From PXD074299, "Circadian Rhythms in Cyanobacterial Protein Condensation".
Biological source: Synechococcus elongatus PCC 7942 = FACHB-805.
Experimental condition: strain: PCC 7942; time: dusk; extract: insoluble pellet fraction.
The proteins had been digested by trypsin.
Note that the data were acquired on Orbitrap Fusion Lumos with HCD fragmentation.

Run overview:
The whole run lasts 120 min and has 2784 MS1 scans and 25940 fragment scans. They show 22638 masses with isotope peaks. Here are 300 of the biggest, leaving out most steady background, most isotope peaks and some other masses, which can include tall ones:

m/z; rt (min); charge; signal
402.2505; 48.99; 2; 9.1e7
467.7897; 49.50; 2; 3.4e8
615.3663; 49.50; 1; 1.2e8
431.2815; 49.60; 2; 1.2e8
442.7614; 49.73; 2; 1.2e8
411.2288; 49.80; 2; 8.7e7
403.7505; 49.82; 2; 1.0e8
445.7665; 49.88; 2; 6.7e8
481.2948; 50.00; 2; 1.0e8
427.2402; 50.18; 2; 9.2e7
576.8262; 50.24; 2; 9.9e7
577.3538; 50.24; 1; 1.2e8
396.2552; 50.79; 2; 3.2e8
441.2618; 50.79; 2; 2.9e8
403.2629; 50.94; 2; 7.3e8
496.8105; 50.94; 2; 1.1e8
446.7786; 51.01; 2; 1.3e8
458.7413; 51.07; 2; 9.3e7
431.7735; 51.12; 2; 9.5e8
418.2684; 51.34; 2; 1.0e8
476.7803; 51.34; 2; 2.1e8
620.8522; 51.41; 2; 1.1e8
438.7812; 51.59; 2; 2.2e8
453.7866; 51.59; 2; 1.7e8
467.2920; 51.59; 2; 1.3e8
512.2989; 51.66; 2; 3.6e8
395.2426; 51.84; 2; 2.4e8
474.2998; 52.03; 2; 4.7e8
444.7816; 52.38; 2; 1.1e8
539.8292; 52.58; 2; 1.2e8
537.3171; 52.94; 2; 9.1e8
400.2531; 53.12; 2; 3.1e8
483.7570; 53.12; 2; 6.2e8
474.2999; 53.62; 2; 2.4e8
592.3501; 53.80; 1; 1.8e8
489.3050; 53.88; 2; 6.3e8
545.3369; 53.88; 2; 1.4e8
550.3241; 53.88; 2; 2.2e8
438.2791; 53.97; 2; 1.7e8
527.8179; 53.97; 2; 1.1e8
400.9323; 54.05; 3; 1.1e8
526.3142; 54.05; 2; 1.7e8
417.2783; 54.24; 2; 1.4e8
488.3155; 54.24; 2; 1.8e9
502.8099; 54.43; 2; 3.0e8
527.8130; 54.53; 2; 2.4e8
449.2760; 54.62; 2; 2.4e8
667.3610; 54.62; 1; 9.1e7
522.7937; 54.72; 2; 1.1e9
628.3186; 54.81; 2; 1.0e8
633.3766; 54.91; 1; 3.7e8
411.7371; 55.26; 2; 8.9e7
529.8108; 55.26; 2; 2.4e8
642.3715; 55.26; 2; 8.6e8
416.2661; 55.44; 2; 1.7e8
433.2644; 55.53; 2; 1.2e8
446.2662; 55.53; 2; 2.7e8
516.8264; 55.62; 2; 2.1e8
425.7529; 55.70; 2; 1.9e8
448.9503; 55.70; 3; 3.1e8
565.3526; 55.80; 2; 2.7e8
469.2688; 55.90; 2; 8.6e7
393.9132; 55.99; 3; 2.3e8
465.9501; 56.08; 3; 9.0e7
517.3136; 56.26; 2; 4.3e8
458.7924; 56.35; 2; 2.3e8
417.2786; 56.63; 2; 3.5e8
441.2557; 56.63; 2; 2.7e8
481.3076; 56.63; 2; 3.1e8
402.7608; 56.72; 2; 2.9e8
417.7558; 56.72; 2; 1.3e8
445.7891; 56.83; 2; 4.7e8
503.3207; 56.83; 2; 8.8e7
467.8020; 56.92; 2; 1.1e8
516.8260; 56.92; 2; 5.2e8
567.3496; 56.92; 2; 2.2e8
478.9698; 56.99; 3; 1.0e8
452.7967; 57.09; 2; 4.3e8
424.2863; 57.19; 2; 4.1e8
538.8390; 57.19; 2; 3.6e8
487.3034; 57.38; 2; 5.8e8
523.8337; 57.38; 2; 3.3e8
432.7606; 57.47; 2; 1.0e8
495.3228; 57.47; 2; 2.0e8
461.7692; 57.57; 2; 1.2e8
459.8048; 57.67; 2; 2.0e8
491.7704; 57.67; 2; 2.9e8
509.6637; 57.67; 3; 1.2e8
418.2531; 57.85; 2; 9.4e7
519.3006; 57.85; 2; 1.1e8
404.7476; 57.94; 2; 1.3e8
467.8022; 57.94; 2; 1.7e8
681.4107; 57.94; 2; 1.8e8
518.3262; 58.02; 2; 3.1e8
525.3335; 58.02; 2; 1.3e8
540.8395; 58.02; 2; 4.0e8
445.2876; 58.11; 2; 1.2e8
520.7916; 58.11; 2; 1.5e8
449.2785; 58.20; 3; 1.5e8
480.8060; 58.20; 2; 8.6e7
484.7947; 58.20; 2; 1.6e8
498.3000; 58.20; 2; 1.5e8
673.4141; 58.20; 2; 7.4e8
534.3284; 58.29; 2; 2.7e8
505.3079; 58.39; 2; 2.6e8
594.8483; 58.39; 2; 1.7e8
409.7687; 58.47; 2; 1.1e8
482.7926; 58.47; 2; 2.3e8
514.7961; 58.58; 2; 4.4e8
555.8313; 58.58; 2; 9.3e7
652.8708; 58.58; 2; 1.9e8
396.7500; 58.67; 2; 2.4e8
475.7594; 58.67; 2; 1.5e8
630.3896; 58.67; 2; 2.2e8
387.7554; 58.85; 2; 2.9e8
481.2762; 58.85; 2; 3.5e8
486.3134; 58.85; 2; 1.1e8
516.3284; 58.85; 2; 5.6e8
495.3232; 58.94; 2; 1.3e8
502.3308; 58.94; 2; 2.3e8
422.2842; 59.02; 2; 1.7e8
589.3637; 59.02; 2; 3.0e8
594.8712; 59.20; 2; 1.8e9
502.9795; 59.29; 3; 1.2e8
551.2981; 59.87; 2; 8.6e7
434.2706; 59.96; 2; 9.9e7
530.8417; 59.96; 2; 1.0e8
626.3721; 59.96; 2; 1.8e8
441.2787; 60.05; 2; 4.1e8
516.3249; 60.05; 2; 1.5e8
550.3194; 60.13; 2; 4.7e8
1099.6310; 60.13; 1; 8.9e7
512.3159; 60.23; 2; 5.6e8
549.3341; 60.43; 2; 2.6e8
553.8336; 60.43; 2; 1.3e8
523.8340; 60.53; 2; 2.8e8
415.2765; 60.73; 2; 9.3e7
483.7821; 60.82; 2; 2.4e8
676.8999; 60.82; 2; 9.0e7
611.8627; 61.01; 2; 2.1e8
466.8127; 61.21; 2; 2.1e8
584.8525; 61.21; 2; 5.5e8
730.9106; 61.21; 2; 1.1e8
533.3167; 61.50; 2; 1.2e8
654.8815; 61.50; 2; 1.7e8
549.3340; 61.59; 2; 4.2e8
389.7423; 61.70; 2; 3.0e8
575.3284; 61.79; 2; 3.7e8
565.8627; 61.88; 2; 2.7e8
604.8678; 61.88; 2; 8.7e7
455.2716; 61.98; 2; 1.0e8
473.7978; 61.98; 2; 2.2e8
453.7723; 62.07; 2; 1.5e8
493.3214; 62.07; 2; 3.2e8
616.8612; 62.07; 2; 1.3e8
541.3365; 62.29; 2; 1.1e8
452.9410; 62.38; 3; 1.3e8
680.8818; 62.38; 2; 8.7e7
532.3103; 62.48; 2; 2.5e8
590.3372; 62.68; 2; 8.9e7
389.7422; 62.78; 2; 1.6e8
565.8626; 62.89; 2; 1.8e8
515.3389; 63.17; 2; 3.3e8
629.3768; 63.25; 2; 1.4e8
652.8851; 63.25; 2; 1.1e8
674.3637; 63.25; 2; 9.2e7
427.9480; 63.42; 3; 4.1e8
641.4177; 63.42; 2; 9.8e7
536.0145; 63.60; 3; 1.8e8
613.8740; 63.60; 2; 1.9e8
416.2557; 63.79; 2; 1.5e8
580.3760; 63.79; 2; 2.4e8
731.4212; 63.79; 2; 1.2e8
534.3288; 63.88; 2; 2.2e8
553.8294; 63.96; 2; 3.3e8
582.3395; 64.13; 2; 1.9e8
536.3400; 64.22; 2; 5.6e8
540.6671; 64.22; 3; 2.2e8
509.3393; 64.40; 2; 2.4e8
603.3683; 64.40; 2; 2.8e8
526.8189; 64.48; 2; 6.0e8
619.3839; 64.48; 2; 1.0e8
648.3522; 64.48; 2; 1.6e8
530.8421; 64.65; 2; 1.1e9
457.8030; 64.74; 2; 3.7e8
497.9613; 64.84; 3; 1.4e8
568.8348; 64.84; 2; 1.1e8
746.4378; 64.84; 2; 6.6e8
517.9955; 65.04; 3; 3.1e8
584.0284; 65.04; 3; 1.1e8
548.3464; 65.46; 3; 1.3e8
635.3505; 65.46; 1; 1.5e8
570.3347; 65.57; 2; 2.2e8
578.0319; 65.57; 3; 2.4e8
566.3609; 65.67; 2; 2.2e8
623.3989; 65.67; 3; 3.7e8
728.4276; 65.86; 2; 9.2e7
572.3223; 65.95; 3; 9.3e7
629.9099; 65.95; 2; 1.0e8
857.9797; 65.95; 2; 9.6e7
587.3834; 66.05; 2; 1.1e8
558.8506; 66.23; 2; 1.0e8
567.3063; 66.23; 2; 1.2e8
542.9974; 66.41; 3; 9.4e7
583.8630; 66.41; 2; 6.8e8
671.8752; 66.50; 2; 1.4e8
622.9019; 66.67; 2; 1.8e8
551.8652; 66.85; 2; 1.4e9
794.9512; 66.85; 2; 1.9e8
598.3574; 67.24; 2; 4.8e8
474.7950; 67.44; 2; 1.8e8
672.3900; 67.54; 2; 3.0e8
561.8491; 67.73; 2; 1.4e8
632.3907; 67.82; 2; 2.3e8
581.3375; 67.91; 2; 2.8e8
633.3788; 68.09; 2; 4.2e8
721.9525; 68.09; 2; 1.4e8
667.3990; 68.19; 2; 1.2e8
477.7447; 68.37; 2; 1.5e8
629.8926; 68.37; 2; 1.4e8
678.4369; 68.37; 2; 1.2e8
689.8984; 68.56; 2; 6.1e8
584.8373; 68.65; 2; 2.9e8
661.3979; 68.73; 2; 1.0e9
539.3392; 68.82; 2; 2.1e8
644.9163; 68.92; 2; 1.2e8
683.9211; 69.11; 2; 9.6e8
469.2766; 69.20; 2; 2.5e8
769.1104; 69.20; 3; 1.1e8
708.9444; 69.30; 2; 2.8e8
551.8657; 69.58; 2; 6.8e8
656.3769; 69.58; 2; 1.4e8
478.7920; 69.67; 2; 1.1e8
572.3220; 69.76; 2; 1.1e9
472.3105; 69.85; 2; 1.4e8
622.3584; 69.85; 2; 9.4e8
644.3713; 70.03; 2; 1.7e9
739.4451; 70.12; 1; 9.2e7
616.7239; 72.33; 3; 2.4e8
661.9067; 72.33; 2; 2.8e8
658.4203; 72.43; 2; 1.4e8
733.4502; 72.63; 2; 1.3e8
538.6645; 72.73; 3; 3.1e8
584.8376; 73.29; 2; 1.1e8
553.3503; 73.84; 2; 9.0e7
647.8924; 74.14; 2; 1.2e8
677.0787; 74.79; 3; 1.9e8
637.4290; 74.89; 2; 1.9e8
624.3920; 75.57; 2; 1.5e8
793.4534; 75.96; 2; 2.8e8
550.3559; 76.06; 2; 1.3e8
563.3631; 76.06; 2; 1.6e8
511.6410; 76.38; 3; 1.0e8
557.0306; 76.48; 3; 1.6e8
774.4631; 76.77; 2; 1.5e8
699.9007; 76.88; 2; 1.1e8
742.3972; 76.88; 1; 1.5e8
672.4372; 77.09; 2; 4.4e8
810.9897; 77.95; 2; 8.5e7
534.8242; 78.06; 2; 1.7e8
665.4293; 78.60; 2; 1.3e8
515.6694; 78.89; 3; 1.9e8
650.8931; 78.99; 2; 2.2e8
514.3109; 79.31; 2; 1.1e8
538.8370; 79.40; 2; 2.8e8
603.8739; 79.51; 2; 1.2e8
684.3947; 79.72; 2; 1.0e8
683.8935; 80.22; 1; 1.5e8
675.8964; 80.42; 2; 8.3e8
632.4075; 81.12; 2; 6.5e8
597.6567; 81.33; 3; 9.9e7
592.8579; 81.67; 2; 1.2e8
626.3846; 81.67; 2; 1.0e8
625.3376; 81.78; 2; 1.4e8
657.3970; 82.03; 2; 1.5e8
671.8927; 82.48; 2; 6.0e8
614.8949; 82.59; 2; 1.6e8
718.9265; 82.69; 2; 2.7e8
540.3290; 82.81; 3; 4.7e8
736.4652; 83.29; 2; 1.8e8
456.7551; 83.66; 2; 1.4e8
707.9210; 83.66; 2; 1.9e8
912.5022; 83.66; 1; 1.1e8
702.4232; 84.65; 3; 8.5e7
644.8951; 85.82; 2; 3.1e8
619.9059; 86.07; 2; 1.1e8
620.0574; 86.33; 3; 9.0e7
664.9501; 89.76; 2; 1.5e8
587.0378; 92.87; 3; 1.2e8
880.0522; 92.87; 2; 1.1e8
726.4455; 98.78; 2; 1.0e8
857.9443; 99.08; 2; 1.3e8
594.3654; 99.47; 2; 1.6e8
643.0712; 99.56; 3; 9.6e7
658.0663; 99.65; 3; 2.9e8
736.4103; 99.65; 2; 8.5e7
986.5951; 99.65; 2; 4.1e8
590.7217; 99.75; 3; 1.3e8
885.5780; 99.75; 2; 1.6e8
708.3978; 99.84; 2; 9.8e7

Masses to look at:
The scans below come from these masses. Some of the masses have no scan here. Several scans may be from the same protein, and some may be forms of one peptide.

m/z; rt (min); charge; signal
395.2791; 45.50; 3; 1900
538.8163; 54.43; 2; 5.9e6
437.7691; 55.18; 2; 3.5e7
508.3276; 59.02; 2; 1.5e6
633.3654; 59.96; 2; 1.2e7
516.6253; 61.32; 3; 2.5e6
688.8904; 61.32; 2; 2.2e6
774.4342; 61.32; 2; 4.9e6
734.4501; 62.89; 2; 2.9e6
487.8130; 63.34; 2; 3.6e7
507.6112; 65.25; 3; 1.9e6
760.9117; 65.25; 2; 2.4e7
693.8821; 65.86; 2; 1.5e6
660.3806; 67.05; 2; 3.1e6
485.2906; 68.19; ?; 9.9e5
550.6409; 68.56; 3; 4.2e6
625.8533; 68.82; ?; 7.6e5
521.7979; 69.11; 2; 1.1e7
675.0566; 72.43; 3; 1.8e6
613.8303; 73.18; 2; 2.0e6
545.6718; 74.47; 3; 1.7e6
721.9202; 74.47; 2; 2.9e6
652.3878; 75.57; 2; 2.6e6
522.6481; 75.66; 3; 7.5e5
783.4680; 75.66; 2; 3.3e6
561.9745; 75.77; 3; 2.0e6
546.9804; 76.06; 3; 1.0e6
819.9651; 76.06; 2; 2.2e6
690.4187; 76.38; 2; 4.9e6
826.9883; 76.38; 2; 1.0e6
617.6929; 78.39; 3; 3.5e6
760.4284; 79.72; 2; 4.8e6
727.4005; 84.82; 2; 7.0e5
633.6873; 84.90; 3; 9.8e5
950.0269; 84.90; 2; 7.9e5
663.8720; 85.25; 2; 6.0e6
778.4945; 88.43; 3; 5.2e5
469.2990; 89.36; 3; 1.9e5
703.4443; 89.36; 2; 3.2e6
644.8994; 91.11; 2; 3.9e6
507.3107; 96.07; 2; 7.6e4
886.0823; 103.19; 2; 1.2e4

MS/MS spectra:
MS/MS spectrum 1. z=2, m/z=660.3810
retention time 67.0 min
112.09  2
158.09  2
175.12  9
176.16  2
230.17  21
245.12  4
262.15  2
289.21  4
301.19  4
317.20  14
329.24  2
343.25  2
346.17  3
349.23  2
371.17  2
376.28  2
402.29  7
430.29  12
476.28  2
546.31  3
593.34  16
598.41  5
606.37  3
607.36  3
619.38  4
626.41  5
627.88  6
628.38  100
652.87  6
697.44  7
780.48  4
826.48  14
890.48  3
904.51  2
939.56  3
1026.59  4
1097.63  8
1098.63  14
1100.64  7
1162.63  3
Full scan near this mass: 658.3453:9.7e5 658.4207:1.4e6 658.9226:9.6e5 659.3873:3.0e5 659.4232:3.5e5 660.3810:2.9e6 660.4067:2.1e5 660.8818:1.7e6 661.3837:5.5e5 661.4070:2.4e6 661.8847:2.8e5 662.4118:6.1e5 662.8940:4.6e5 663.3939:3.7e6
Leading candidate: [TMT6plex]-SLPVAM[Oxidation]LTSR, secure, 99%
Ion assignments:
y(1): 175.12
y(2): 262.15
y(4): 476.28
y(8): 890.48
b(1): 317.20
b(2): 430.29
b(4): 626.41
b(5): 697.44
y(1)-NH3: 158.09
y(2)-NH3: 245.12
y(3)-NH3: 346.17
b(6)-CH4SO: 780.48
b(6)-H2O: 826.48
b(7)-H2O: 939.56
a(1): 289.21
a(2): 402.29
a(4): 598.41
precursor-CH4SO²⁺: 628.38
immonium R-NH3: 112.09
tag ion: 230.17

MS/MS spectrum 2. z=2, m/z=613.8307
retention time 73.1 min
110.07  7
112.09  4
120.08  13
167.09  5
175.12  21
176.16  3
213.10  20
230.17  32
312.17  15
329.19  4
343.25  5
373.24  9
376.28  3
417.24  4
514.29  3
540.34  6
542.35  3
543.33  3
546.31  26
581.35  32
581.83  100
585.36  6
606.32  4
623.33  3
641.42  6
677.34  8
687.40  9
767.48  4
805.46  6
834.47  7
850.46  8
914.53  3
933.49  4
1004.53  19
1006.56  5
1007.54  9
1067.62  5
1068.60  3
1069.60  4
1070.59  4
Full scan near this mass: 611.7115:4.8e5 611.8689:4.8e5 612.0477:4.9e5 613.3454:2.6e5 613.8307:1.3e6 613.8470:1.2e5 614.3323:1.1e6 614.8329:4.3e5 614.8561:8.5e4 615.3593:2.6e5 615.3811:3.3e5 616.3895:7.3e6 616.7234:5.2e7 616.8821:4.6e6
Leading candidate: [TMT6plex]-M[Oxidation]NLFFPGR, secure, 99%
Ion assignments:
y(1): 175.12
y(3): 329.19
y(5): 623.33
y(5)²⁺: 312.17
y(7): 850.46
b(3)-CH4SO: 540.34
b(4)-CH4SO: 687.40
b(5)-CH4SO: 834.47
precursor-CH4SO²⁺: 581.83
immonium R-NH3: 112.09
immonium F: 120.08
tag ion: 230.17

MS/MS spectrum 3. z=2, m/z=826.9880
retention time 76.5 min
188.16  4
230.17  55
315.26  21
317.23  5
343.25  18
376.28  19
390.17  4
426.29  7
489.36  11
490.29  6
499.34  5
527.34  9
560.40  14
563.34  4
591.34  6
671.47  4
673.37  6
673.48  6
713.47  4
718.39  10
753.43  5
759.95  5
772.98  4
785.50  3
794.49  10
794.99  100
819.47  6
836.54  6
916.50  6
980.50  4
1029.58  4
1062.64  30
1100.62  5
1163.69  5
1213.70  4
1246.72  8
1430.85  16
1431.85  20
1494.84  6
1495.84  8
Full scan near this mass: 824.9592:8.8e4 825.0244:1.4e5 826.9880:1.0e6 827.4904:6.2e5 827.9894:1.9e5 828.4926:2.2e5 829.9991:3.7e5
Leading candidate: [TMT6plex]-LM[Oxidation]TPEYIALK[TMT6plex], secure, 99%
Ion assignments:
y(1): 376.28
y(2): 489.36
y(3): 560.40
y(4): 673.48
y(5): 836.54
y(7): 1062.64
y(8): 1163.69
b(1): 343.25
b(2): 490.29
b(3): 591.34
b(6): 980.50
y(9)-CH4SO: 1246.72
b(2)-CH4SO: 426.29
b(3)-CH4SO: 527.34
b(5)-CH4SO: 753.43
b(6)-CH4SO: 916.50
b(7)-CH4SO: 1029.58
b(8)-CH4SO: 1100.62
b(9)-CH4SO: 1213.70
a(1): 315.26
a(3): 563.34
precursor-CH4SO²⁺: 794.99
int PEY: 390.17
tag ion: 230.17

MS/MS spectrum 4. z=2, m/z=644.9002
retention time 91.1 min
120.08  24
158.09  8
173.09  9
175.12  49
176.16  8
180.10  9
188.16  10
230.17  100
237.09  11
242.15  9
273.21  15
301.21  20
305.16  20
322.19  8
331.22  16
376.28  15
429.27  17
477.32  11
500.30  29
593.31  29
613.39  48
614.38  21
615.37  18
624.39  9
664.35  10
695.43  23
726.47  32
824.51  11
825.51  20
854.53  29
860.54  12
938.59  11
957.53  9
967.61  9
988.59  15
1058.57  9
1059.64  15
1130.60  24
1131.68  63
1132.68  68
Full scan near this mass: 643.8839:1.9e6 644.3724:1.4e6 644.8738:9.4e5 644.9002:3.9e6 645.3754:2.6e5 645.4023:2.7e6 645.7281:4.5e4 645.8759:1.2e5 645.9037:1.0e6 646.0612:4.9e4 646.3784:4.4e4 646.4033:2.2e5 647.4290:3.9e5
Leading candidate: [TMT6plex]-AQALLQLFR, secure, 99%
Ion assignments:
y(1): 175.12
y(2): 322.19
y(7): 860.54
y(8): 988.59
b(1): 301.21
b(2): 429.27
b(3): 500.30
b(4): 613.39
b(5): 726.47
b(6): 854.53
b(7): 967.61
y(1)-NH3: 158.09
y(2)-NH3: 305.16
a(1): 273.21
immonium F: 120.08
tag ion: 230.17
Likely co-fragmented peptide: [TMT6plex]-TFDAFTK[TMT6plex] (2+), giving y(1) 376.28, y(2) 477.32, b(3) 593.31, y(3) 624.39, b(4) 664.35, y(4) 695.43, y(6) 957.53

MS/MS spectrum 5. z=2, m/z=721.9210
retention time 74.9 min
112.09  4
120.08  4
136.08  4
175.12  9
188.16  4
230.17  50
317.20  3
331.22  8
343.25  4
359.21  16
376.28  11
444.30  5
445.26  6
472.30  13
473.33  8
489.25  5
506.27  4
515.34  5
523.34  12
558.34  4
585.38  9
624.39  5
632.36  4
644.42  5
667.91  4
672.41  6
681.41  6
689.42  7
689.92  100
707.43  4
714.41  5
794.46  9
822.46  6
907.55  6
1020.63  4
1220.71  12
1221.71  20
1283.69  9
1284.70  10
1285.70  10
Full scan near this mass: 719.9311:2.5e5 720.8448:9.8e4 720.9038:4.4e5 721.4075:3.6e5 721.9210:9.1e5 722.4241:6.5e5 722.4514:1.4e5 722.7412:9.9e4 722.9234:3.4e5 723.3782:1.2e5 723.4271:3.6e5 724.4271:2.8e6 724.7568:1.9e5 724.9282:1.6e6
Leading candidate: [TMT6plex]-ELLSM[Oxidation]TFK[TMT6plex], secure, 99%
Ion assignments:
y(1): 376.28
y(2): 523.34
y(3): 624.39
b(1): 359.21
b(2): 472.30
b(3): 585.38
b(4): 672.41
y(4)-CH4SO: 707.43
y(5)-CH4SO: 794.46
y(6)-CH4SO: 907.55
y(7)-CH4SO: 1020.63
a(1): 331.22
a(2): 444.30
a(4): 644.42
precursor-CH4SO²⁺: 689.92
immonium F: 120.08
tag ion: 230.17

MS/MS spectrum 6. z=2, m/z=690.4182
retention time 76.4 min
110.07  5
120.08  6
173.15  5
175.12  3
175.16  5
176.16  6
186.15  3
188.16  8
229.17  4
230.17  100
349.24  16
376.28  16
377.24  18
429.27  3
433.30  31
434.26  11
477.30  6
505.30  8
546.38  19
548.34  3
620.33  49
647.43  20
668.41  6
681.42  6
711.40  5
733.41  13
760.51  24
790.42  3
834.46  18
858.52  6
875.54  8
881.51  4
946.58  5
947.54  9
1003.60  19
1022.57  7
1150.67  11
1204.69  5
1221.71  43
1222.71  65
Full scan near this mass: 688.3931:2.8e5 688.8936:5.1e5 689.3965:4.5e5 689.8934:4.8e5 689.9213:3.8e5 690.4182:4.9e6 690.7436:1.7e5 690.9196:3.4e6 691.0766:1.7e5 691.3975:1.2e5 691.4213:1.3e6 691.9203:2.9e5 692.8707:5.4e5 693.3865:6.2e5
Leading candidate: [TMT6plex]-FGADLTLGK[TMT6plex], secure, 99%
Ion assignments:
y(1): 376.28
y(2): 433.30
y(3): 546.38
y(4): 647.43
y(5): 760.51
y(6): 875.54
y(7): 946.58
y(8): 1003.60
b(1): 377.24
b(2): 434.26
b(3): 505.30
b(4): 620.33
b(5): 733.41
b(6): 834.46
b(7): 947.54
y(6)-H2O²⁺: 429.27
a(1): 349.24
a(3): 477.30
precursor-H2O²⁺: 681.42
immonium F: 120.08
tag ion: 230.17

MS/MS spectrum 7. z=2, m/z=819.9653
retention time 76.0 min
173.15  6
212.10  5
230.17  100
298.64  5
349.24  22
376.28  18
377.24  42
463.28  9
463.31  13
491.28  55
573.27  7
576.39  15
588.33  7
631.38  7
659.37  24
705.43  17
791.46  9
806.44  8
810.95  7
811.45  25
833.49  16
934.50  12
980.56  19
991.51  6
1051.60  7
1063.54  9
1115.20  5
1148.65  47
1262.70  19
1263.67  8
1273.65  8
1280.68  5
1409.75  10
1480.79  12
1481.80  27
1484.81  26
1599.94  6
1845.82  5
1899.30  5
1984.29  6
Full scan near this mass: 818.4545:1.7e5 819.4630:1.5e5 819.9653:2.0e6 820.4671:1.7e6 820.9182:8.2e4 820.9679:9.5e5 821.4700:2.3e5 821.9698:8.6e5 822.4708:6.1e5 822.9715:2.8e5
Leading candidate: [TMT6plex]-FNPAFQELSK[TMT6plex], secure, 99%
Ion assignments:
y(1): 376.28
y(2): 463.31
y(3): 576.39
y(4): 705.43
y(5): 833.49
y(6): 980.56
y(7): 1051.60
y(8): 1148.65
y(9): 1262.70
b(1): 377.24
b(2): 491.28
b(3): 588.33
b(4): 659.37
b(5): 806.44
b(6): 934.50
b(7): 1063.54
a(1): 349.24
a(2): 463.28
a(4): 631.38
precursor-NH3²⁺: 811.45
int NP: 212.10
int PAFQE: 573.27
tag ion: 230.17

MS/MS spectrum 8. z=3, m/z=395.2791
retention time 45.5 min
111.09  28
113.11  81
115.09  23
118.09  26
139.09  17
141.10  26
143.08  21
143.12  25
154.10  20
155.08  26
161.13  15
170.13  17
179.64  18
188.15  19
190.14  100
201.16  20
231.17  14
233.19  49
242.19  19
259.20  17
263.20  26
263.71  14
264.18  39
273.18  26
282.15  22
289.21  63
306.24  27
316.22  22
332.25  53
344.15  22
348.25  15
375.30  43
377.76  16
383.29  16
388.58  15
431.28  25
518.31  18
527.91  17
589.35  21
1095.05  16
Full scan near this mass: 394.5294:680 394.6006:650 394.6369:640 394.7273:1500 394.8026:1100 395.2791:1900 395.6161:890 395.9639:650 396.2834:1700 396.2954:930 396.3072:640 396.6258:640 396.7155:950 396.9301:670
Leading candidate: unassigned

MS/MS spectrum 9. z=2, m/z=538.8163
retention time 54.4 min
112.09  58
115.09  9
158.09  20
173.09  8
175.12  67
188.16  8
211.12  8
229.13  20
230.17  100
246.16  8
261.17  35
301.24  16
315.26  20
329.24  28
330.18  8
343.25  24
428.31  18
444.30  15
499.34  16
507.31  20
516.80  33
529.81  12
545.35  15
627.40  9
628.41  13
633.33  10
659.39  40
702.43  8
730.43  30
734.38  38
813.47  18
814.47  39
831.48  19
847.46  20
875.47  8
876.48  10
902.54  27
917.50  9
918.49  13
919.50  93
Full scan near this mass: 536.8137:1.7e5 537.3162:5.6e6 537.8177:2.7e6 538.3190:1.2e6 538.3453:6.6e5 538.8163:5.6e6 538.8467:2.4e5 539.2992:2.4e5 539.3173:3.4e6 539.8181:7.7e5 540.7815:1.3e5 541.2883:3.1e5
Leading candidate: [TMT6plex]-LTTNATAR, secure, 99%
Ion assignments:
y(1): 175.12
y(2): 246.16
y(6): 633.33
y(7): 734.38
b(1): 343.25
b(2): 444.30
b(3): 545.35
b(4): 659.39
b(5): 730.43
b(6): 831.48
y(1)-NH3: 158.09
y(2)-NH3: 229.13
y(3)-NH3: 330.18
b(6)-H2O: 813.47
a(1): 315.26
a(5): 702.43
precursor-H2O²⁺: 529.81
int AT: 173.09
immonium R-NH3: 112.09
tag ion: 230.17

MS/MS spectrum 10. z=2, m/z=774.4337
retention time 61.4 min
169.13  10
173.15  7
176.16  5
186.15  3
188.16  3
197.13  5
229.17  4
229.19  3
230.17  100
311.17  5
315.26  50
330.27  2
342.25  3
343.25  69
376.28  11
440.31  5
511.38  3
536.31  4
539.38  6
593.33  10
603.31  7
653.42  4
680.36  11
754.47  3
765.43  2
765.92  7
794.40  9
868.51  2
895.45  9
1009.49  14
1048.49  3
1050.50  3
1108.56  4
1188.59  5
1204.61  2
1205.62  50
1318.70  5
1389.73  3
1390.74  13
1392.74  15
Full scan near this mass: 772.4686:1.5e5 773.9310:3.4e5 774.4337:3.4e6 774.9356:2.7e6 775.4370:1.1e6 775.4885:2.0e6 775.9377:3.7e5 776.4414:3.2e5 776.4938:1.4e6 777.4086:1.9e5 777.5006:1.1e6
Leading candidate: [TMT6plex]-LPVNTNSGC[Carbamidomethyl]K[TMT6plex], secure, 99%
Ion assignments:
y(1): 376.28
y(2): 536.31
y(3): 593.33
y(4): 680.36
y(5): 794.40
y(6): 895.45
y(7): 1009.49
y(8): 1108.56
y(9): 1205.62
y(9)²⁺: 603.31
b(1): 343.25
b(2): 440.31
b(3): 539.38
b(4): 653.42
b(5): 754.47
b(6): 868.51
y(9)-NH3: 1188.59
a(1): 315.26
a(3): 511.38
precursor-H2O²⁺: 765.43
precursor-NH3²⁺: 765.92
int PV-CO: 169.13
int PV: 197.13
int PVN: 311.17
tag ion: 230.17

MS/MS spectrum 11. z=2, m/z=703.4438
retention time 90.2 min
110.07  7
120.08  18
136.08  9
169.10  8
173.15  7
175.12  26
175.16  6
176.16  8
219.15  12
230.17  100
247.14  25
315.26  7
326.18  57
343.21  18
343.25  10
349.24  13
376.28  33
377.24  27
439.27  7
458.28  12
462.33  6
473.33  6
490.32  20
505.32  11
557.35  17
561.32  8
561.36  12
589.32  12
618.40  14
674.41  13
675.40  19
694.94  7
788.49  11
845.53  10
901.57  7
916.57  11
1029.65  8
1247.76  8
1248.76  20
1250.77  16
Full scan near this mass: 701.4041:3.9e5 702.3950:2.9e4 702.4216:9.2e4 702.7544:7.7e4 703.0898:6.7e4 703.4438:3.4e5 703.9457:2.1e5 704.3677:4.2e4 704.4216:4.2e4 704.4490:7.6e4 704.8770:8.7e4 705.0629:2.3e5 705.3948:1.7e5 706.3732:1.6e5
Leading candidate: [TMT6plex]-FLANILEK[TMT6plex], secure, 99%
Ion assignments:
y(1): 376.28
y(2): 505.32
y(3): 618.40
y(5): 845.53
y(6): 916.57
y(7): 1029.65
b(1): 377.24
b(2): 490.32
b(3): 561.36
b(4): 675.40
b(5): 788.49
b(6): 901.57
a(1): 349.24
a(2): 462.33
precursor-NH3²⁺: 694.94
immonium F: 120.08
tag ion: 230.17

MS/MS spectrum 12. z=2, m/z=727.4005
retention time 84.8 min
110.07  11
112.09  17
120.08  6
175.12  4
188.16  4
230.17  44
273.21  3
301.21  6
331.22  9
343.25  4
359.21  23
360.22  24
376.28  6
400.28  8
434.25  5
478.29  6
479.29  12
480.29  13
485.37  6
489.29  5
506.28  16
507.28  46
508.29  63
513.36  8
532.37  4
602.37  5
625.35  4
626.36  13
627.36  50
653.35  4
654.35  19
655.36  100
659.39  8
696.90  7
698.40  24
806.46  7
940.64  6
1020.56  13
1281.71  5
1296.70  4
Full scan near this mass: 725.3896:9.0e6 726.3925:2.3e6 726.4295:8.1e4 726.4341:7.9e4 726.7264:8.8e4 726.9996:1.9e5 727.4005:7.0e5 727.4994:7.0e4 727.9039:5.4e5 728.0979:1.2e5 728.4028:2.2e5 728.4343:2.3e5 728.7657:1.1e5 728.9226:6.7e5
Leading candidate: no reliable match

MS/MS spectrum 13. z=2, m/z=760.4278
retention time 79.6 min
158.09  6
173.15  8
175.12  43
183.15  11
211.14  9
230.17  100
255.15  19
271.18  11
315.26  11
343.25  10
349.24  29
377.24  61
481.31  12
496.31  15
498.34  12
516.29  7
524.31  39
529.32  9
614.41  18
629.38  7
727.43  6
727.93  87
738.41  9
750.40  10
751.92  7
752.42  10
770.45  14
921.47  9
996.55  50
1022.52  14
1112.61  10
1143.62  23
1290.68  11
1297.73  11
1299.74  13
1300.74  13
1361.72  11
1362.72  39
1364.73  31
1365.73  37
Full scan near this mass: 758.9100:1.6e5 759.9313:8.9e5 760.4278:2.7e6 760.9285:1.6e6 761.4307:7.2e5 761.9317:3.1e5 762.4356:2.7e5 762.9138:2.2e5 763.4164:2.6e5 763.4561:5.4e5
Leading candidate: [TMT6plex]-FFPENGTPILR, secure, 99%
Ion assignments:
y(1): 175.12
y(4): 498.34
y(7): 770.45
y(9): 996.55
y(10): 1143.62
b(1): 377.24
b(2): 524.31
b(4): 750.40
b(6): 921.47
b(7): 1022.52
y(1)-NH3: 158.09
y(2)-NH3: 271.18
y(4)-NH3: 481.31
a(1): 349.24
a(2): 496.31
precursor-NH3²⁺: 751.92
int PI-CO: 183.15
int PI: 211.14
tag ion: 230.17
precursor-NH3²⁺ isotope: 752.42

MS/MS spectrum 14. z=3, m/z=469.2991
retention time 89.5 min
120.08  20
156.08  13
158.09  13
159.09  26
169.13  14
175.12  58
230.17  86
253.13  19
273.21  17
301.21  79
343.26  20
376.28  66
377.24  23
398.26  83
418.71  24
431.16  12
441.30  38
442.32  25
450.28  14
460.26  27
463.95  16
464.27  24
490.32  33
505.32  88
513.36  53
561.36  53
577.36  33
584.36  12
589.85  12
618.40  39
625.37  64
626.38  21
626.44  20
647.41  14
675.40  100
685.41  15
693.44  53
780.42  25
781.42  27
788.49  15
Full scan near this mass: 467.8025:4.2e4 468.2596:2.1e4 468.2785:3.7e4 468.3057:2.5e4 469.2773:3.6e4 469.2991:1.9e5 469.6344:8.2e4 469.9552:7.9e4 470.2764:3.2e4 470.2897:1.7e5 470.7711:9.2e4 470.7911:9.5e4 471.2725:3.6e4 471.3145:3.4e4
Same neutral mass as scan 11, in a different charge state. The peaks in common include that scan's b(1), b(2), b(3), b(4), b(5), y(1), y(2) and y(3).
Leading candidate: [TMT6plex]-FLANILEK[TMT6plex], secure, 99%
Ion assignments:
y(1): 376.28
y(2): 505.32
y(3): 618.40
b(1): 377.24
b(2): 490.32
b(3): 561.36
b(4): 675.40
b(5): 788.49
a(4): 647.41
immonium F: 120.08
tag ion: 230.17

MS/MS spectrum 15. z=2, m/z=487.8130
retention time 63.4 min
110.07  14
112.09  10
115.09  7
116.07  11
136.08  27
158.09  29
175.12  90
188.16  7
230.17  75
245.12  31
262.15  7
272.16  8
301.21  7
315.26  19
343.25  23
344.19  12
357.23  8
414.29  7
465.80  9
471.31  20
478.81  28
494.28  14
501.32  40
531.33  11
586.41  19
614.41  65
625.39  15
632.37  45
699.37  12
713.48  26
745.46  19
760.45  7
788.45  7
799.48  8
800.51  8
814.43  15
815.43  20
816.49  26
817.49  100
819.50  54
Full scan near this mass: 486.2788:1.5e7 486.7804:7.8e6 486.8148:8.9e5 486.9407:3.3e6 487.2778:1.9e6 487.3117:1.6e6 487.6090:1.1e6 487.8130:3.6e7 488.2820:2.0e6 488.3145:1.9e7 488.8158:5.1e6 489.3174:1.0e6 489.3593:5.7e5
Leading candidate: [TMT6plex]-ITGIVSR, secure, 99%
Ion assignments:
y(1): 175.12
y(2): 262.15
y(5): 531.33
y(6): 632.37
b(1): 343.25
b(3): 501.32
b(4): 614.41
b(5): 713.48
b(6): 800.51
y(1)-NH3: 158.09
y(2)-NH3: 245.12
y(3)-NH3: 344.19
a(1): 315.26
a(4): 586.41
precursor-H2O²⁺: 478.81
int TGI: 272.16
immonium R-NH3: 112.09
tag ion: 230.17

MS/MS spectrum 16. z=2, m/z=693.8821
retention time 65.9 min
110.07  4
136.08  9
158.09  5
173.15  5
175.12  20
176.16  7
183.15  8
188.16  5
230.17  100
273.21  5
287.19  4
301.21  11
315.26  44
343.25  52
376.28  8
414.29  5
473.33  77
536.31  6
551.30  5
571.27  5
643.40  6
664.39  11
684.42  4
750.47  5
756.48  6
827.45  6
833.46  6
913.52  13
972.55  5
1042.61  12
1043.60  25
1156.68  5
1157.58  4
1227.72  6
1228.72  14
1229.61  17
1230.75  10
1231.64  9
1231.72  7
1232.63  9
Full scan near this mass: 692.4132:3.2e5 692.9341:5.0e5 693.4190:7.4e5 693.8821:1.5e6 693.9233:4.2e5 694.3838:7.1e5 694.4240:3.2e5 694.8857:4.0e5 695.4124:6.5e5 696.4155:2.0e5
Leading candidate: [TMT6plex]-GYTLYQSGIR, probable, 90%
Ion assignments:
y(1): 175.12
b(1): 287.19
b(3): 551.30
b(4): 664.39
b(5): 827.45
y(1)-NH3: 158.09
immonium Y: 136.08
tag ion: 230.17

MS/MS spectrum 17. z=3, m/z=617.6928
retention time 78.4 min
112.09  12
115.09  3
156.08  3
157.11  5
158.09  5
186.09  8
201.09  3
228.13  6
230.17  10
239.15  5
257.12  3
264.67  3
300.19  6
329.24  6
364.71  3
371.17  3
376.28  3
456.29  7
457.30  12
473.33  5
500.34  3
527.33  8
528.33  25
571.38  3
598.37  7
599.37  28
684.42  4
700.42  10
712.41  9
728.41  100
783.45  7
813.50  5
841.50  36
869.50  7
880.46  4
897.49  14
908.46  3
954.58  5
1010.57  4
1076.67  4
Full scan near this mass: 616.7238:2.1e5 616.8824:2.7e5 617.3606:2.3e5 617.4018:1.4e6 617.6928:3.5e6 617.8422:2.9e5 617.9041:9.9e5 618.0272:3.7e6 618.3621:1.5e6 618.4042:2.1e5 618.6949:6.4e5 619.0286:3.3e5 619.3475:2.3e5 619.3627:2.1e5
Leading candidate: [TMT6plex]-VQAAEIINANAAS[Dehydrated]LVR, uncertain, 60%; or none of these, uncertain, 40%
Ion assignments:
y(4): 456.29
y(5): 527.33
y(6): 598.37
y(7): 712.41
y(8): 783.45
y(9): 897.49
y(10): 1010.57
b(1): 329.24
b(2): 457.30
b(3): 528.33
b(4): 599.37
b(5): 728.41
b(6): 841.50
b(7): 954.58
y(1)-H2O: 157.11
y(1)-NH3: 158.09
y(9)-NH3: 880.46
a(3): 500.34
a(4): 571.38
a(5): 700.42
a(6): 813.50
int NA: 186.09
int AE: 201.09
int IN: 228.13
int ANA: 257.12
int NANA: 371.17
immonium R-NH3: 112.09
tag ion: 230.17

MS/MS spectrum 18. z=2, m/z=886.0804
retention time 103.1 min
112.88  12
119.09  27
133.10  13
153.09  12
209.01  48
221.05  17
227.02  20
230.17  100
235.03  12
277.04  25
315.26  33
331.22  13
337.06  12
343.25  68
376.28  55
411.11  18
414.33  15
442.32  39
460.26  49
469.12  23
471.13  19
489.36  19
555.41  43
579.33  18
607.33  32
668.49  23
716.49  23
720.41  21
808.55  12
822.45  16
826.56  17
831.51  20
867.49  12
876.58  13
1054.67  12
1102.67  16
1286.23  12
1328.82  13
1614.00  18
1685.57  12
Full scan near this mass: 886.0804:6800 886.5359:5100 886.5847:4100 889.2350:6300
Leading candidate: not identified
Seems to contain ions of: [TMT6plex]-IVLLSAIDNLIK[TMT6plex] (2+), giving y(1) 376.28, b(2) 442.32, y(2) 489.36, b(3) 555.41, b(4) 668.49, y(4) 716.49, b(6) 826.56, y(5) 831.51, b(8) 1054.67, y(8) 1102.67, y(10) 1328.82

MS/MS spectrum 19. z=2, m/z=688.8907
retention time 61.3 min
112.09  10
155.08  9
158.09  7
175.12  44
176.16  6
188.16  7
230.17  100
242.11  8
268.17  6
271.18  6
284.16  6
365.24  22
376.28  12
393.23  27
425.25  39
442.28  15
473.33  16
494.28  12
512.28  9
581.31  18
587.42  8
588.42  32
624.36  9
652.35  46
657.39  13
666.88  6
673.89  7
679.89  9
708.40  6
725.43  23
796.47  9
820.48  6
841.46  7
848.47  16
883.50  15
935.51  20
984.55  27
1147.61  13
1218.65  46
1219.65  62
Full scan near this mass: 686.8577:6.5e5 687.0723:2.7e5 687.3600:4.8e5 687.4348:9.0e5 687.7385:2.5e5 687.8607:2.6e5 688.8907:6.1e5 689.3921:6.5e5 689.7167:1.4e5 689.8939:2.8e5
Leading candidate: [TMT6plex]-YTSAPVSPGLR, secure, 99%
Ion assignments:
y(1): 175.12
y(4): 442.28
y(7): 725.43
y(8): 796.47
y(9): 883.50
y(10): 984.55
b(1): 393.23
b(2): 494.28
b(3): 581.31
b(4): 652.35
b(6): 848.47
b(7): 935.51
y(1)-NH3: 158.09
y(2)-NH3: 271.18
y(4)-NH3: 425.25
y(5)-NH3: 512.28
y(7)-NH3: 708.40
a(1): 365.24
a(4): 624.36
a(6): 820.48
precursor-H2O²⁺: 679.89
int PG: 155.08
int SPG: 242.11
int APV: 268.17
int PVS: 284.16
immonium R-NH3: 112.09
tag ion: 230.17

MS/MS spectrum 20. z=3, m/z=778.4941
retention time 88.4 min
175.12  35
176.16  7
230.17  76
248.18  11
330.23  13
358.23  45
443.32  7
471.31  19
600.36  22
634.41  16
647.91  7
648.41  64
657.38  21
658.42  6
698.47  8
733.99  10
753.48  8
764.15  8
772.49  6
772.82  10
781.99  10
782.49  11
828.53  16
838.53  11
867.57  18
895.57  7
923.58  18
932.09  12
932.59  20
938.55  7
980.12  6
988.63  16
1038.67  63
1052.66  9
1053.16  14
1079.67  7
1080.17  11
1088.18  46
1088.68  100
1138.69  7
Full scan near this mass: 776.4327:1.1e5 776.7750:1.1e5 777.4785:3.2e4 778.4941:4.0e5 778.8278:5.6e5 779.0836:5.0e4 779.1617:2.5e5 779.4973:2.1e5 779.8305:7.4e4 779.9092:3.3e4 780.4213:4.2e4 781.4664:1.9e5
Leading candidate: [TMT6plex]-QIEGPIAK[TMT6plex]PLGILGITVR, secure, 99%
Ion assignments:
y(1): 175.12
y(6): 658.42
y(8): 828.53
y(10): 1038.67
y(11)²⁺: 698.47
y(12)²⁺: 733.99
y(15)²⁺: 867.57
y(16)²⁺: 932.09
y(17)²⁺: 988.63
b(1): 358.23
b(2): 471.31
b(3): 600.36
b(4): 657.38
b(7): 938.55
b(8)²⁺: 648.41
b(10)²⁺: 753.48
b(11)²⁺: 781.99
b(12)²⁺: 838.53
b(14)²⁺: 923.58
b(15)²⁺: 980.12
a(1): 330.23
a(2): 443.32
precursor-H2O³⁺: 772.49
precursor-NH3³⁺: 772.82
tag ion: 230.17
b(11)²⁺ isotope: 782.49
y(16)²⁺ isotope: 932.59

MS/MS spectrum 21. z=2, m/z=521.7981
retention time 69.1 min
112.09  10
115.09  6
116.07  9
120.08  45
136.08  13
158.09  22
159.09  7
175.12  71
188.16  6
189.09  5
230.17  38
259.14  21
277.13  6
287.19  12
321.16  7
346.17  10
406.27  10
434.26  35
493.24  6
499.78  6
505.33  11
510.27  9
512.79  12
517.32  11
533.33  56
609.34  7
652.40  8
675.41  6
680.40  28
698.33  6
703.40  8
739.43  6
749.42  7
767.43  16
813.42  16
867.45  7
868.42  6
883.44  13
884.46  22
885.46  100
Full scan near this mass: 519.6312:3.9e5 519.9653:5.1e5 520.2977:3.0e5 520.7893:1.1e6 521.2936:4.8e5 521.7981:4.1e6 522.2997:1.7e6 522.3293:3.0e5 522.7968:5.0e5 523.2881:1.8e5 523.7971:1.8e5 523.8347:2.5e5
Leading candidate: [TMT6plex]-GFVFSTR, secure, 99%
Ion assignments:
y(1): 175.12
y(4): 510.27
y(5): 609.34
b(1): 287.19
b(2): 434.26
b(3): 533.33
b(4): 680.40
b(5): 767.43
y(1)-NH3: 158.09
y(2)-NH3: 259.14
y(3)-NH3: 346.17
y(4)-NH3: 493.24
b(5)-H2O: 749.42
a(2): 406.27
a(3): 505.33
a(4): 652.40
a(5): 739.43
precursor-H2O²⁺: 512.79
int ST: 189.09
immonium R-NH3: 112.09
immonium F: 120.08
tag ion: 230.17

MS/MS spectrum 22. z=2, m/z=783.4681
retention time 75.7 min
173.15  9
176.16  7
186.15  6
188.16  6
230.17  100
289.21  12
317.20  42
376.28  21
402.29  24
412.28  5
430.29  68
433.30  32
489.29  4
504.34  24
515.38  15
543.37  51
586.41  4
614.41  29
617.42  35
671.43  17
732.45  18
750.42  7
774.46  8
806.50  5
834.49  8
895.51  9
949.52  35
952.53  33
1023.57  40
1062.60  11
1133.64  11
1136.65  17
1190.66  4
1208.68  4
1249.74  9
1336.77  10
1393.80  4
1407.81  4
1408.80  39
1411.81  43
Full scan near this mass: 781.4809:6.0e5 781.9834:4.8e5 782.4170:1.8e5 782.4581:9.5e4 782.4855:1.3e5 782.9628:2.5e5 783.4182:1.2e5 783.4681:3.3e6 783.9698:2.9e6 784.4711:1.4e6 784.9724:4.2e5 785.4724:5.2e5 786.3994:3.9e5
Leading candidate: [TMT6plex]-SLIAGYDLAGK[TMT6plex], secure, 99%
Ion assignments:
y(1): 376.28
y(2): 433.30
y(3): 504.34
y(4): 617.42
y(5): 732.45
y(6): 895.51
y(7): 952.53
y(8): 1023.57
y(9): 1136.65
y(10): 1249.74
b(1): 317.20
b(2): 430.29
b(3): 543.37
b(4): 614.41
b(5): 671.43
b(6): 834.49
b(7): 949.52
b(8): 1062.60
b(9): 1133.64
b(10): 1190.66
b(2)-H2O: 412.28
a(1): 289.21
a(2): 402.29
a(3): 515.38
a(4): 586.41
a(6): 806.50
precursor-H2O²⁺: 774.46
tag ion: 230.17

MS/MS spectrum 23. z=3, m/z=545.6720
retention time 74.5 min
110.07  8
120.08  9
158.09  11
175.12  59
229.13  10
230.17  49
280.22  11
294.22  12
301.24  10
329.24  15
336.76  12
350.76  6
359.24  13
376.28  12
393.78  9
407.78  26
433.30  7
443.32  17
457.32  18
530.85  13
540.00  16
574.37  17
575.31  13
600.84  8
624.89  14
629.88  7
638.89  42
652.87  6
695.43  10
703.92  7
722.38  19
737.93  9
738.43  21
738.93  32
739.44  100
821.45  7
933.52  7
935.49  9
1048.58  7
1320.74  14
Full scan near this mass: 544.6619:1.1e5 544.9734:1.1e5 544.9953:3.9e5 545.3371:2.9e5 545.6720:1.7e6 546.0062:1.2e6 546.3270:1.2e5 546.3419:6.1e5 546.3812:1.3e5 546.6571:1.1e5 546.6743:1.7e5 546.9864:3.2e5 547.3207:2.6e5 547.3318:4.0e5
Leading candidate: [TMT6plex]-K[TMT6plex]LNVFSEIAR, secure, 99%
Ion assignments:
y(1): 175.12
y(3): 359.24
y(5): 575.31
y(6): 722.38
y(7): 821.45
y(8): 935.49
y(9): 1048.58
b(1)²⁺: 294.22
b(2)²⁺: 350.76
b(3)²⁺: 407.78
b(4)²⁺: 457.32
b(5)²⁺: 530.85
b(6)²⁺: 574.37
b(7)²⁺: 638.89
b(8)²⁺: 695.43
y(1)-NH3: 158.09
y(2)-NH3: 229.13
b(7)-H2O²⁺: 629.88
precursor-NH3³⁺: 540.00
immonium F: 120.08
tag ion: 230.17

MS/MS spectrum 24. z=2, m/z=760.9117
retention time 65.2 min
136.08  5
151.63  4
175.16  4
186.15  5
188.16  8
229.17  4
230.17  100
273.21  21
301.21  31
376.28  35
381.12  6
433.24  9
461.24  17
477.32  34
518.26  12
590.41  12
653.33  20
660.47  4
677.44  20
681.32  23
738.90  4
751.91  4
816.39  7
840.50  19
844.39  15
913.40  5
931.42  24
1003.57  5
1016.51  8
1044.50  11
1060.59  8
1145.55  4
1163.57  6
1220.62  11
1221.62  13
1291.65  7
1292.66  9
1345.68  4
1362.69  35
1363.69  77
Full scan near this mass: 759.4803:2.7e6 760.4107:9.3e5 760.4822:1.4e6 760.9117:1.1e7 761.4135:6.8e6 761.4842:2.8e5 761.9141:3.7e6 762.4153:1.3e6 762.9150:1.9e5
Leading candidate: [TMT6plex]-AC[Carbamidomethyl]GYYSITK[TMT6plex], secure, 99%
Ion assignments:
y(1): 376.28
y(2): 477.32
y(3): 590.41
y(4): 677.44
y(5): 840.50
y(6): 1003.57
y(7): 1060.59
y(8): 1220.62
b(1): 301.21
b(2): 461.24
b(3): 518.26
b(4): 681.32
b(5): 844.39
b(6): 931.42
b(7): 1044.50
b(8): 1145.55
b(6)-H2O: 913.40
a(1): 273.21
a(2): 433.24
a(4): 653.33
a(5): 816.39
a(7): 1016.51
precursor-H2O²⁺: 751.91
int C[Carbamidomethyl]GY: 381.12
immonium Y: 136.08
tag ion: 230.17
y(8) isotope: 1221.62

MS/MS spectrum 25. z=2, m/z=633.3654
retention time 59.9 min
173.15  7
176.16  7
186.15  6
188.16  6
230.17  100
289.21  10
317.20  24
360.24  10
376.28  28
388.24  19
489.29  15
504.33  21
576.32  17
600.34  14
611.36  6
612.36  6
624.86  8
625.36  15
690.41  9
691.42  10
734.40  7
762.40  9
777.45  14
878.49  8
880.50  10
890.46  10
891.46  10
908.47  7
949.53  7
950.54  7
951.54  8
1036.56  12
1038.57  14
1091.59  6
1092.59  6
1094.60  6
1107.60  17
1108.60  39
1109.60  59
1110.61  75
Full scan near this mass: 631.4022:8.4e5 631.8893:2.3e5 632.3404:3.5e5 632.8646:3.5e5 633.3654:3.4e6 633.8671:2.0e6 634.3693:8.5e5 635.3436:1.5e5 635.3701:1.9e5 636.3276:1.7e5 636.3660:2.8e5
Leading candidate: [TMT6plex]-SATSWQK[TMT6plex], secure, 99%
Ion assignments:
y(1): 376.28
y(2): 504.33
y(3): 690.41
y(4): 777.45
y(5): 878.49
y(6): 949.53
b(1): 317.20
b(2): 388.24
b(3): 489.29
b(4): 576.32
b(5): 762.40
b(6): 890.46
a(1): 289.21
a(2): 360.24
a(5): 734.40
tag ion: 230.17
b(6) isotope: 891.46
y(6) isotope: 950.54
y(6) 2nd isotope: 951.54

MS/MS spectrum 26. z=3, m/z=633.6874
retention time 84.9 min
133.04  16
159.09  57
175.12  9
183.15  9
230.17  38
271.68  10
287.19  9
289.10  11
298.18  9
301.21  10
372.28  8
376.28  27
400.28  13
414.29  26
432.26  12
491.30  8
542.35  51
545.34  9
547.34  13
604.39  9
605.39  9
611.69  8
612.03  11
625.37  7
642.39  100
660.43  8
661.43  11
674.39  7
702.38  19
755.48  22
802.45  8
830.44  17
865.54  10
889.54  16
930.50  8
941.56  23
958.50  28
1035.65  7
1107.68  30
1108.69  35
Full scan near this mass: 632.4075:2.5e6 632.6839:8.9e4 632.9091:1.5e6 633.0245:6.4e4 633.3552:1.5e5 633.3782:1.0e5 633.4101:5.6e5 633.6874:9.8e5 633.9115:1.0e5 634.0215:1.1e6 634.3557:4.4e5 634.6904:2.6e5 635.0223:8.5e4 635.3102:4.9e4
Leading candidate: [TMT6plex]-ALQC[Carbamidomethyl]QQWLPLSLGR, secure, 99%
Ion assignments:
y(1): 175.12
y(4): 432.26
y(5): 545.34
y(6): 642.39
y(7): 755.48
y(8): 941.56
b(1): 301.21
b(2): 414.29
b(3): 542.35
b(4): 702.38
b(5): 830.44
b(6): 958.50
y(6)-NH3: 625.37
a(4): 674.39
a(5): 802.45
a(6): 930.50
int QC[Carbamidomethyl]: 289.10
int PLS: 298.18
immonium C(cam): 133.04
immonium W: 159.09
tag ion: 230.17

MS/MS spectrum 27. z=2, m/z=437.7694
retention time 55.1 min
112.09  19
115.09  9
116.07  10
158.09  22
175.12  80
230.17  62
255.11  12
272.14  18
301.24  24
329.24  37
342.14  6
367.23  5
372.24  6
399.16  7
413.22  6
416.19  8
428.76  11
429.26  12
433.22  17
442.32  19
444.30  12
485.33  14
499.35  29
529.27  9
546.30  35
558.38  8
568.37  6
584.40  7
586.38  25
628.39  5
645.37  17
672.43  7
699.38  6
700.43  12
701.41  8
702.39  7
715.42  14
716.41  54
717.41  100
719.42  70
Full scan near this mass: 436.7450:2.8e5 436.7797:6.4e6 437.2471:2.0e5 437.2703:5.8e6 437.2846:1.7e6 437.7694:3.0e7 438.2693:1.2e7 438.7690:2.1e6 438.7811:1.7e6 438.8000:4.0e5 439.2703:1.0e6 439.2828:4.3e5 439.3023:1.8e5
Leading candidate: no peptide assigned

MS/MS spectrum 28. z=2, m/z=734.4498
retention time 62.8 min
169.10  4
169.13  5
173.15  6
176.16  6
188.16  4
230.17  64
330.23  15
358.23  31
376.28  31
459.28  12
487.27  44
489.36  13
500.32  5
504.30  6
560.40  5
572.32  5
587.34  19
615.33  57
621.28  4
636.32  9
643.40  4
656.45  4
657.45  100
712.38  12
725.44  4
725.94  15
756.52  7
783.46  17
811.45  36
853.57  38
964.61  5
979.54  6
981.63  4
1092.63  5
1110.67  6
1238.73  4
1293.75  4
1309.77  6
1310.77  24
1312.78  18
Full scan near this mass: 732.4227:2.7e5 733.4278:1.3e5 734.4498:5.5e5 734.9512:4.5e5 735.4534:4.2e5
Leading candidate: [TMT6plex]-QEQPVPALK[TMT6plex], secure, 99%
Ion assignments:
y(1): 376.28
y(2): 489.36
y(3): 560.40
y(4): 657.45
y(5): 756.52
y(6): 853.57
y(7): 981.63
y(8): 1110.67
b(1): 358.23
b(2): 487.27
b(3): 615.33
b(4): 712.38
b(5): 811.45
b(7): 979.54
b(8): 1092.63
y(7)-NH3: 964.61
a(1): 330.23
a(2): 459.28
a(3): 587.34
a(5): 783.46
precursor-H2O²⁺: 725.44
precursor-NH3²⁺: 725.94
int PA: 169.10
tag ion: 230.17

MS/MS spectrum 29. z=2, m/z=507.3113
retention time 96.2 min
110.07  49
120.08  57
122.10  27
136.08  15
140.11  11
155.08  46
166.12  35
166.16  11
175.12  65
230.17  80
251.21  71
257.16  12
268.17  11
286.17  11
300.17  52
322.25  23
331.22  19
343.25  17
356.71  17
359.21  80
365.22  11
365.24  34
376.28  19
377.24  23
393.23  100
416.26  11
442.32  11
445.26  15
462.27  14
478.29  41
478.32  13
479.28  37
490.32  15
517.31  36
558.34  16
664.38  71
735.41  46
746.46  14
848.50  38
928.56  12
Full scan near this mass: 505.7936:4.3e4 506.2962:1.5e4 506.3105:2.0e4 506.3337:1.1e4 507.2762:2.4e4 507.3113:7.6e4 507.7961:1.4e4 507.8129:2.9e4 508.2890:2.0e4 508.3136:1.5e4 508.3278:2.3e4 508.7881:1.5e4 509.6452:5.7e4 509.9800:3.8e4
Leading candidate: no confident match

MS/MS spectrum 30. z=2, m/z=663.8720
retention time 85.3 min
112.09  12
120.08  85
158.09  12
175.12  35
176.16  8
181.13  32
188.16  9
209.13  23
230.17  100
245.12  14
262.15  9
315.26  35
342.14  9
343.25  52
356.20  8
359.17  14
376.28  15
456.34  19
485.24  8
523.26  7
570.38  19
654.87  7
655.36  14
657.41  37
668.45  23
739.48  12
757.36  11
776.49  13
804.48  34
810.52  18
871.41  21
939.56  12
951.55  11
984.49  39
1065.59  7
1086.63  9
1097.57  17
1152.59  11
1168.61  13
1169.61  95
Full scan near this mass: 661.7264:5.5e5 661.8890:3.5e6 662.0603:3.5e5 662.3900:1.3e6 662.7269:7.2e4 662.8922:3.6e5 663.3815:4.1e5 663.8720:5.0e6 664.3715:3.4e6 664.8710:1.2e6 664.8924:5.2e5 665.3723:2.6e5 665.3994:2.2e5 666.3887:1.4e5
Leading candidate: [TMT6plex]-LLNSFFNSR, secure, 99%
Ion assignments:
y(1): 175.12
y(2): 262.15
y(4): 523.26
y(6): 757.36
y(7): 871.41
y(8): 984.49
b(1): 343.25
b(2): 456.34
b(3): 570.38
b(4): 657.41
b(5): 804.48
b(6): 951.55
b(7): 1065.59
y(1)-NH3: 158.09
y(2)-NH3: 245.12
y(3)-NH3: 359.17
a(1): 315.26
a(5): 776.49
precursor-H2O²⁺: 654.87
precursor-NH3²⁺: 655.36
immonium R-NH3: 112.09
immonium F: 120.08
tag ion: 230.17

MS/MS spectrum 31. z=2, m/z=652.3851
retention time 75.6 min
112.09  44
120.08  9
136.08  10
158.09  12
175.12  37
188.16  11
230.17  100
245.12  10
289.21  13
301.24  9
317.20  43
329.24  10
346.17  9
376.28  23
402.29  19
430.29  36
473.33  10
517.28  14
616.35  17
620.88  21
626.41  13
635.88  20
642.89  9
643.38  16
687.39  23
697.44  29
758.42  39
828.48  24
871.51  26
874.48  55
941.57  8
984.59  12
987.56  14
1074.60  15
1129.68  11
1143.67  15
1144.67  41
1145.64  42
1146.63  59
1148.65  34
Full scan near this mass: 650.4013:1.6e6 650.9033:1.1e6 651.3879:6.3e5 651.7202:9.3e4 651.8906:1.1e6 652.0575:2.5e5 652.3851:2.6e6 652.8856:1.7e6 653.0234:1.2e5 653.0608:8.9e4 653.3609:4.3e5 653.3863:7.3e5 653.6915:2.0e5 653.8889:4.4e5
Compared with scan 1, this peptide measures about 15.99 Da lighter. The peaks in common include that scan's b(1), b(2), b(4), b(5) and y(1). Shifted by that mass: scan 1's y(8) to 874.48.
Leading candidate: [TMT6plex]-SLPVAMLTSR, secure, 99%
Ion assignments:
y(1): 175.12
y(8): 874.48
y(9): 987.56
b(1): 317.20
b(2): 430.29
b(4): 626.41
b(5): 697.44
b(6): 828.48
b(7): 941.57
y(1)-NH3: 158.09
y(2)-NH3: 245.12
y(3)-NH3: 346.17
a(1): 289.21
a(2): 402.29
precursor-H2O²⁺: 643.38
immonium R-NH3: 112.09
tag ion: 230.17

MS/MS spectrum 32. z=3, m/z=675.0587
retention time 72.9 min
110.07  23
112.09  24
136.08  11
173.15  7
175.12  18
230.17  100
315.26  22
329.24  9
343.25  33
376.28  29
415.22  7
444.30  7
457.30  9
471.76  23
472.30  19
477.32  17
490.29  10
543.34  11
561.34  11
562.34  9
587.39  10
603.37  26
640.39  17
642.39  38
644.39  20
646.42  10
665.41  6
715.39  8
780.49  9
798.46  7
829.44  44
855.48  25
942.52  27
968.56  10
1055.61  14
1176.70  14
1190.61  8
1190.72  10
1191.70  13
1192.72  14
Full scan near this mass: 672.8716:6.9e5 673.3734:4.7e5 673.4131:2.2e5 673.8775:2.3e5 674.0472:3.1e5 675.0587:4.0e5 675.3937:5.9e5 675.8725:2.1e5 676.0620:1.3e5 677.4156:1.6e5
Leading candidate: [TMT6plex]-VQSNGNLLIGSAYTK[TMT6plex], secure, 99%
Ion assignments:
y(1): 376.28
y(2): 477.32
y(3): 640.39
y(5): 798.46
y(6): 855.48
y(7): 968.56
b(1): 329.24
b(2): 457.30
b(5): 715.39
b(6): 829.44
b(7): 942.52
b(8): 1055.61
immonium Y: 136.08
tag ion: 230.17

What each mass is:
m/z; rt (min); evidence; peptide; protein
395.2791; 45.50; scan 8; unassigned; -
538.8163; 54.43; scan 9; [TMT6plex]-LTTNATAR; Beta-lactamase class A catalytic domain-containing protein (Q31Q11)
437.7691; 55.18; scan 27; unassigned; -
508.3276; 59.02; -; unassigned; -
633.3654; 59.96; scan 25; [TMT6plex]-SATSWQK[TMT6plex]; Uncharacterized protein (Q31KA6)
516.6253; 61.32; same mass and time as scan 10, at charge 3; [TMT6plex]-LPVNTNSGC[Carbamidomethyl]K[TMT6plex]; Uncharacterized protein (Q31KA6)
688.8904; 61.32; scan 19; [TMT6plex]-YTSAPVSPGLR; DUF3769 domain-containing protein (Q31MI3)
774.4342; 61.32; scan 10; [TMT6plex]-LPVNTNSGC[Carbamidomethyl]K[TMT6plex]; Uncharacterized protein (Q31KA6)
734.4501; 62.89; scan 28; [TMT6plex]-QEQPVPALK[TMT6plex]; thrB
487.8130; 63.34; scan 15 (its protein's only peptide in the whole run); [TMT6plex]-ITGIVSR; thiC (rests on one peptide)
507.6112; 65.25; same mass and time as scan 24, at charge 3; [TMT6plex]-AC[Carbamidomethyl]GYYSITK[TMT6plex]; Transcriptional regulator AbrB (Q31LS0)
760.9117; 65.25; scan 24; [TMT6plex]-AC[Carbamidomethyl]GYYSITK[TMT6plex]; Transcriptional regulator AbrB (Q31LS0)
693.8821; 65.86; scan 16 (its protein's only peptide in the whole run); [TMT6plex]-GYTLYQSGIR; Metal dependent phosphohydrolase (Q31KR0) (rests on one peptide)
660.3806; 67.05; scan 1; [TMT6plex]-SLPVAM[Oxidation]LTSR; histidine kinase (Q31PH5)
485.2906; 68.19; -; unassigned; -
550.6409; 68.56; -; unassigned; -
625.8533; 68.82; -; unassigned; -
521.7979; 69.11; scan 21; [TMT6plex]-GFVFSTR; ATPase (Q31RV6)
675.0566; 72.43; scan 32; [TMT6plex]-VQSNGNLLIGSAYTK[TMT6plex]; Transcriptional regulator AbrB (Q31LS0)
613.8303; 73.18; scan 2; [TMT6plex]-M[Oxidation]NLFFPGR; Uncharacterized protein (Q8GAA4)
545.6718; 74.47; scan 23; [TMT6plex]-K[TMT6plex]LNVFSEIAR; ATPase (Q31RV6)
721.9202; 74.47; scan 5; [TMT6plex]-ELLSM[Oxidation]TFK[TMT6plex]; histidine kinase (Q31PH5)
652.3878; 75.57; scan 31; [TMT6plex]-SLPVAMLTSR; histidine kinase (Q31PH5)
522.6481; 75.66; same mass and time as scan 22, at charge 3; [TMT6plex]-SLIAGYDLAGK[TMT6plex]; apcF
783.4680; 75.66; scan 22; [TMT6plex]-SLIAGYDLAGK[TMT6plex]; apcF
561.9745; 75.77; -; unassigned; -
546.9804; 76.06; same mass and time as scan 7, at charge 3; [TMT6plex]-FNPAFQELSK[TMT6plex]; Probable oxidoreductase (Q31JZ3)
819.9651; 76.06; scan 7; [TMT6plex]-FNPAFQELSK[TMT6plex]; Probable oxidoreductase (Q31JZ3)
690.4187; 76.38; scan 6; [TMT6plex]-FGADLTLGK[TMT6plex]; DUF3769 domain-containing protein (Q31MI3)
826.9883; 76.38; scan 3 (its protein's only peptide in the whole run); [TMT6plex]-LM[Oxidation]TPEYIALK[TMT6plex]; Magnesium transporter MgtE (Q31NS0) (rests on one peptide)
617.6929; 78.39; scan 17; [TMT6plex]-VQAAEIINANAAS[Dehydrated]LVR (uncertain); apcF, if the peptide is right
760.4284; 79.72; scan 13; [TMT6plex]-FFPENGTPILR; Uncharacterized protein (Q31KA6)
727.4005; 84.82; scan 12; unassigned; -
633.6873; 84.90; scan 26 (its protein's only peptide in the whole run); [TMT6plex]-ALQC[Carbamidomethyl]QQWLPLSLGR; Uncharacterized protein (Q31NQ8) (rests on one peptide)
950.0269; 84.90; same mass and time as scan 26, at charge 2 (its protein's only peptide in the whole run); [TMT6plex]-ALQC[Carbamidomethyl]QQWLPLSLGR; Uncharacterized protein (Q31NQ8) (rests on one peptide)
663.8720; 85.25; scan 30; [TMT6plex]-LLNSFFNSR; ATPase (Q31RV6)
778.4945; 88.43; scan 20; [TMT6plex]-QIEGPIAK[TMT6plex]PLGILGITVR; histidine kinase (Q31PH5)
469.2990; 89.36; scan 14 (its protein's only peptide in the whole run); [TMT6plex]-FLANILEK[TMT6plex]; histidine kinase (Q31PY0) (rests on one peptide)
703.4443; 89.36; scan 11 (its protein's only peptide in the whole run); [TMT6plex]-FLANILEK[TMT6plex]; histidine kinase (Q31PY0) (rests on one peptide)
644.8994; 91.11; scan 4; [TMT6plex]-AQALLQLFR; sepT2
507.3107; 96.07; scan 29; unassigned; -
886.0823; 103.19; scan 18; unassigned; -

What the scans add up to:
- Scans 1, 5, 20 and 31: 3 peptides of histidine kinase (Synpcc7942_1014, Q31PH5). These scans cover residues 744-761, 817-824 and 878-887 of its 928 residues.
- Scans 6 and 19: 2 peptides of DUF3769 domain-containing protein (Synpcc7942_1706, Q31MI3). These scans cover residues 578-588 and 613-621 of its 730 residues.
- Scans 10, 13 and 25: 3 peptides of Uncharacterized protein (Synpcc7942_2483, Q31KA6). These scans cover residues 199-209, 344-353 and 484-490 of its 494 residues.
- Scans 21, 23 and 30: 3 peptides of ATPase (Synpcc7942_0181, Q31RV6). These scans cover residues 44-52, 319-328 and 355-361 of its 457 residues.
- Scans 24 and 32: 2 peptides of Transcriptional regulator AbrB (Synpcc7942_1969, Q31LS0). These scans cover residues 30-38 and 78-92 of its 125 residues.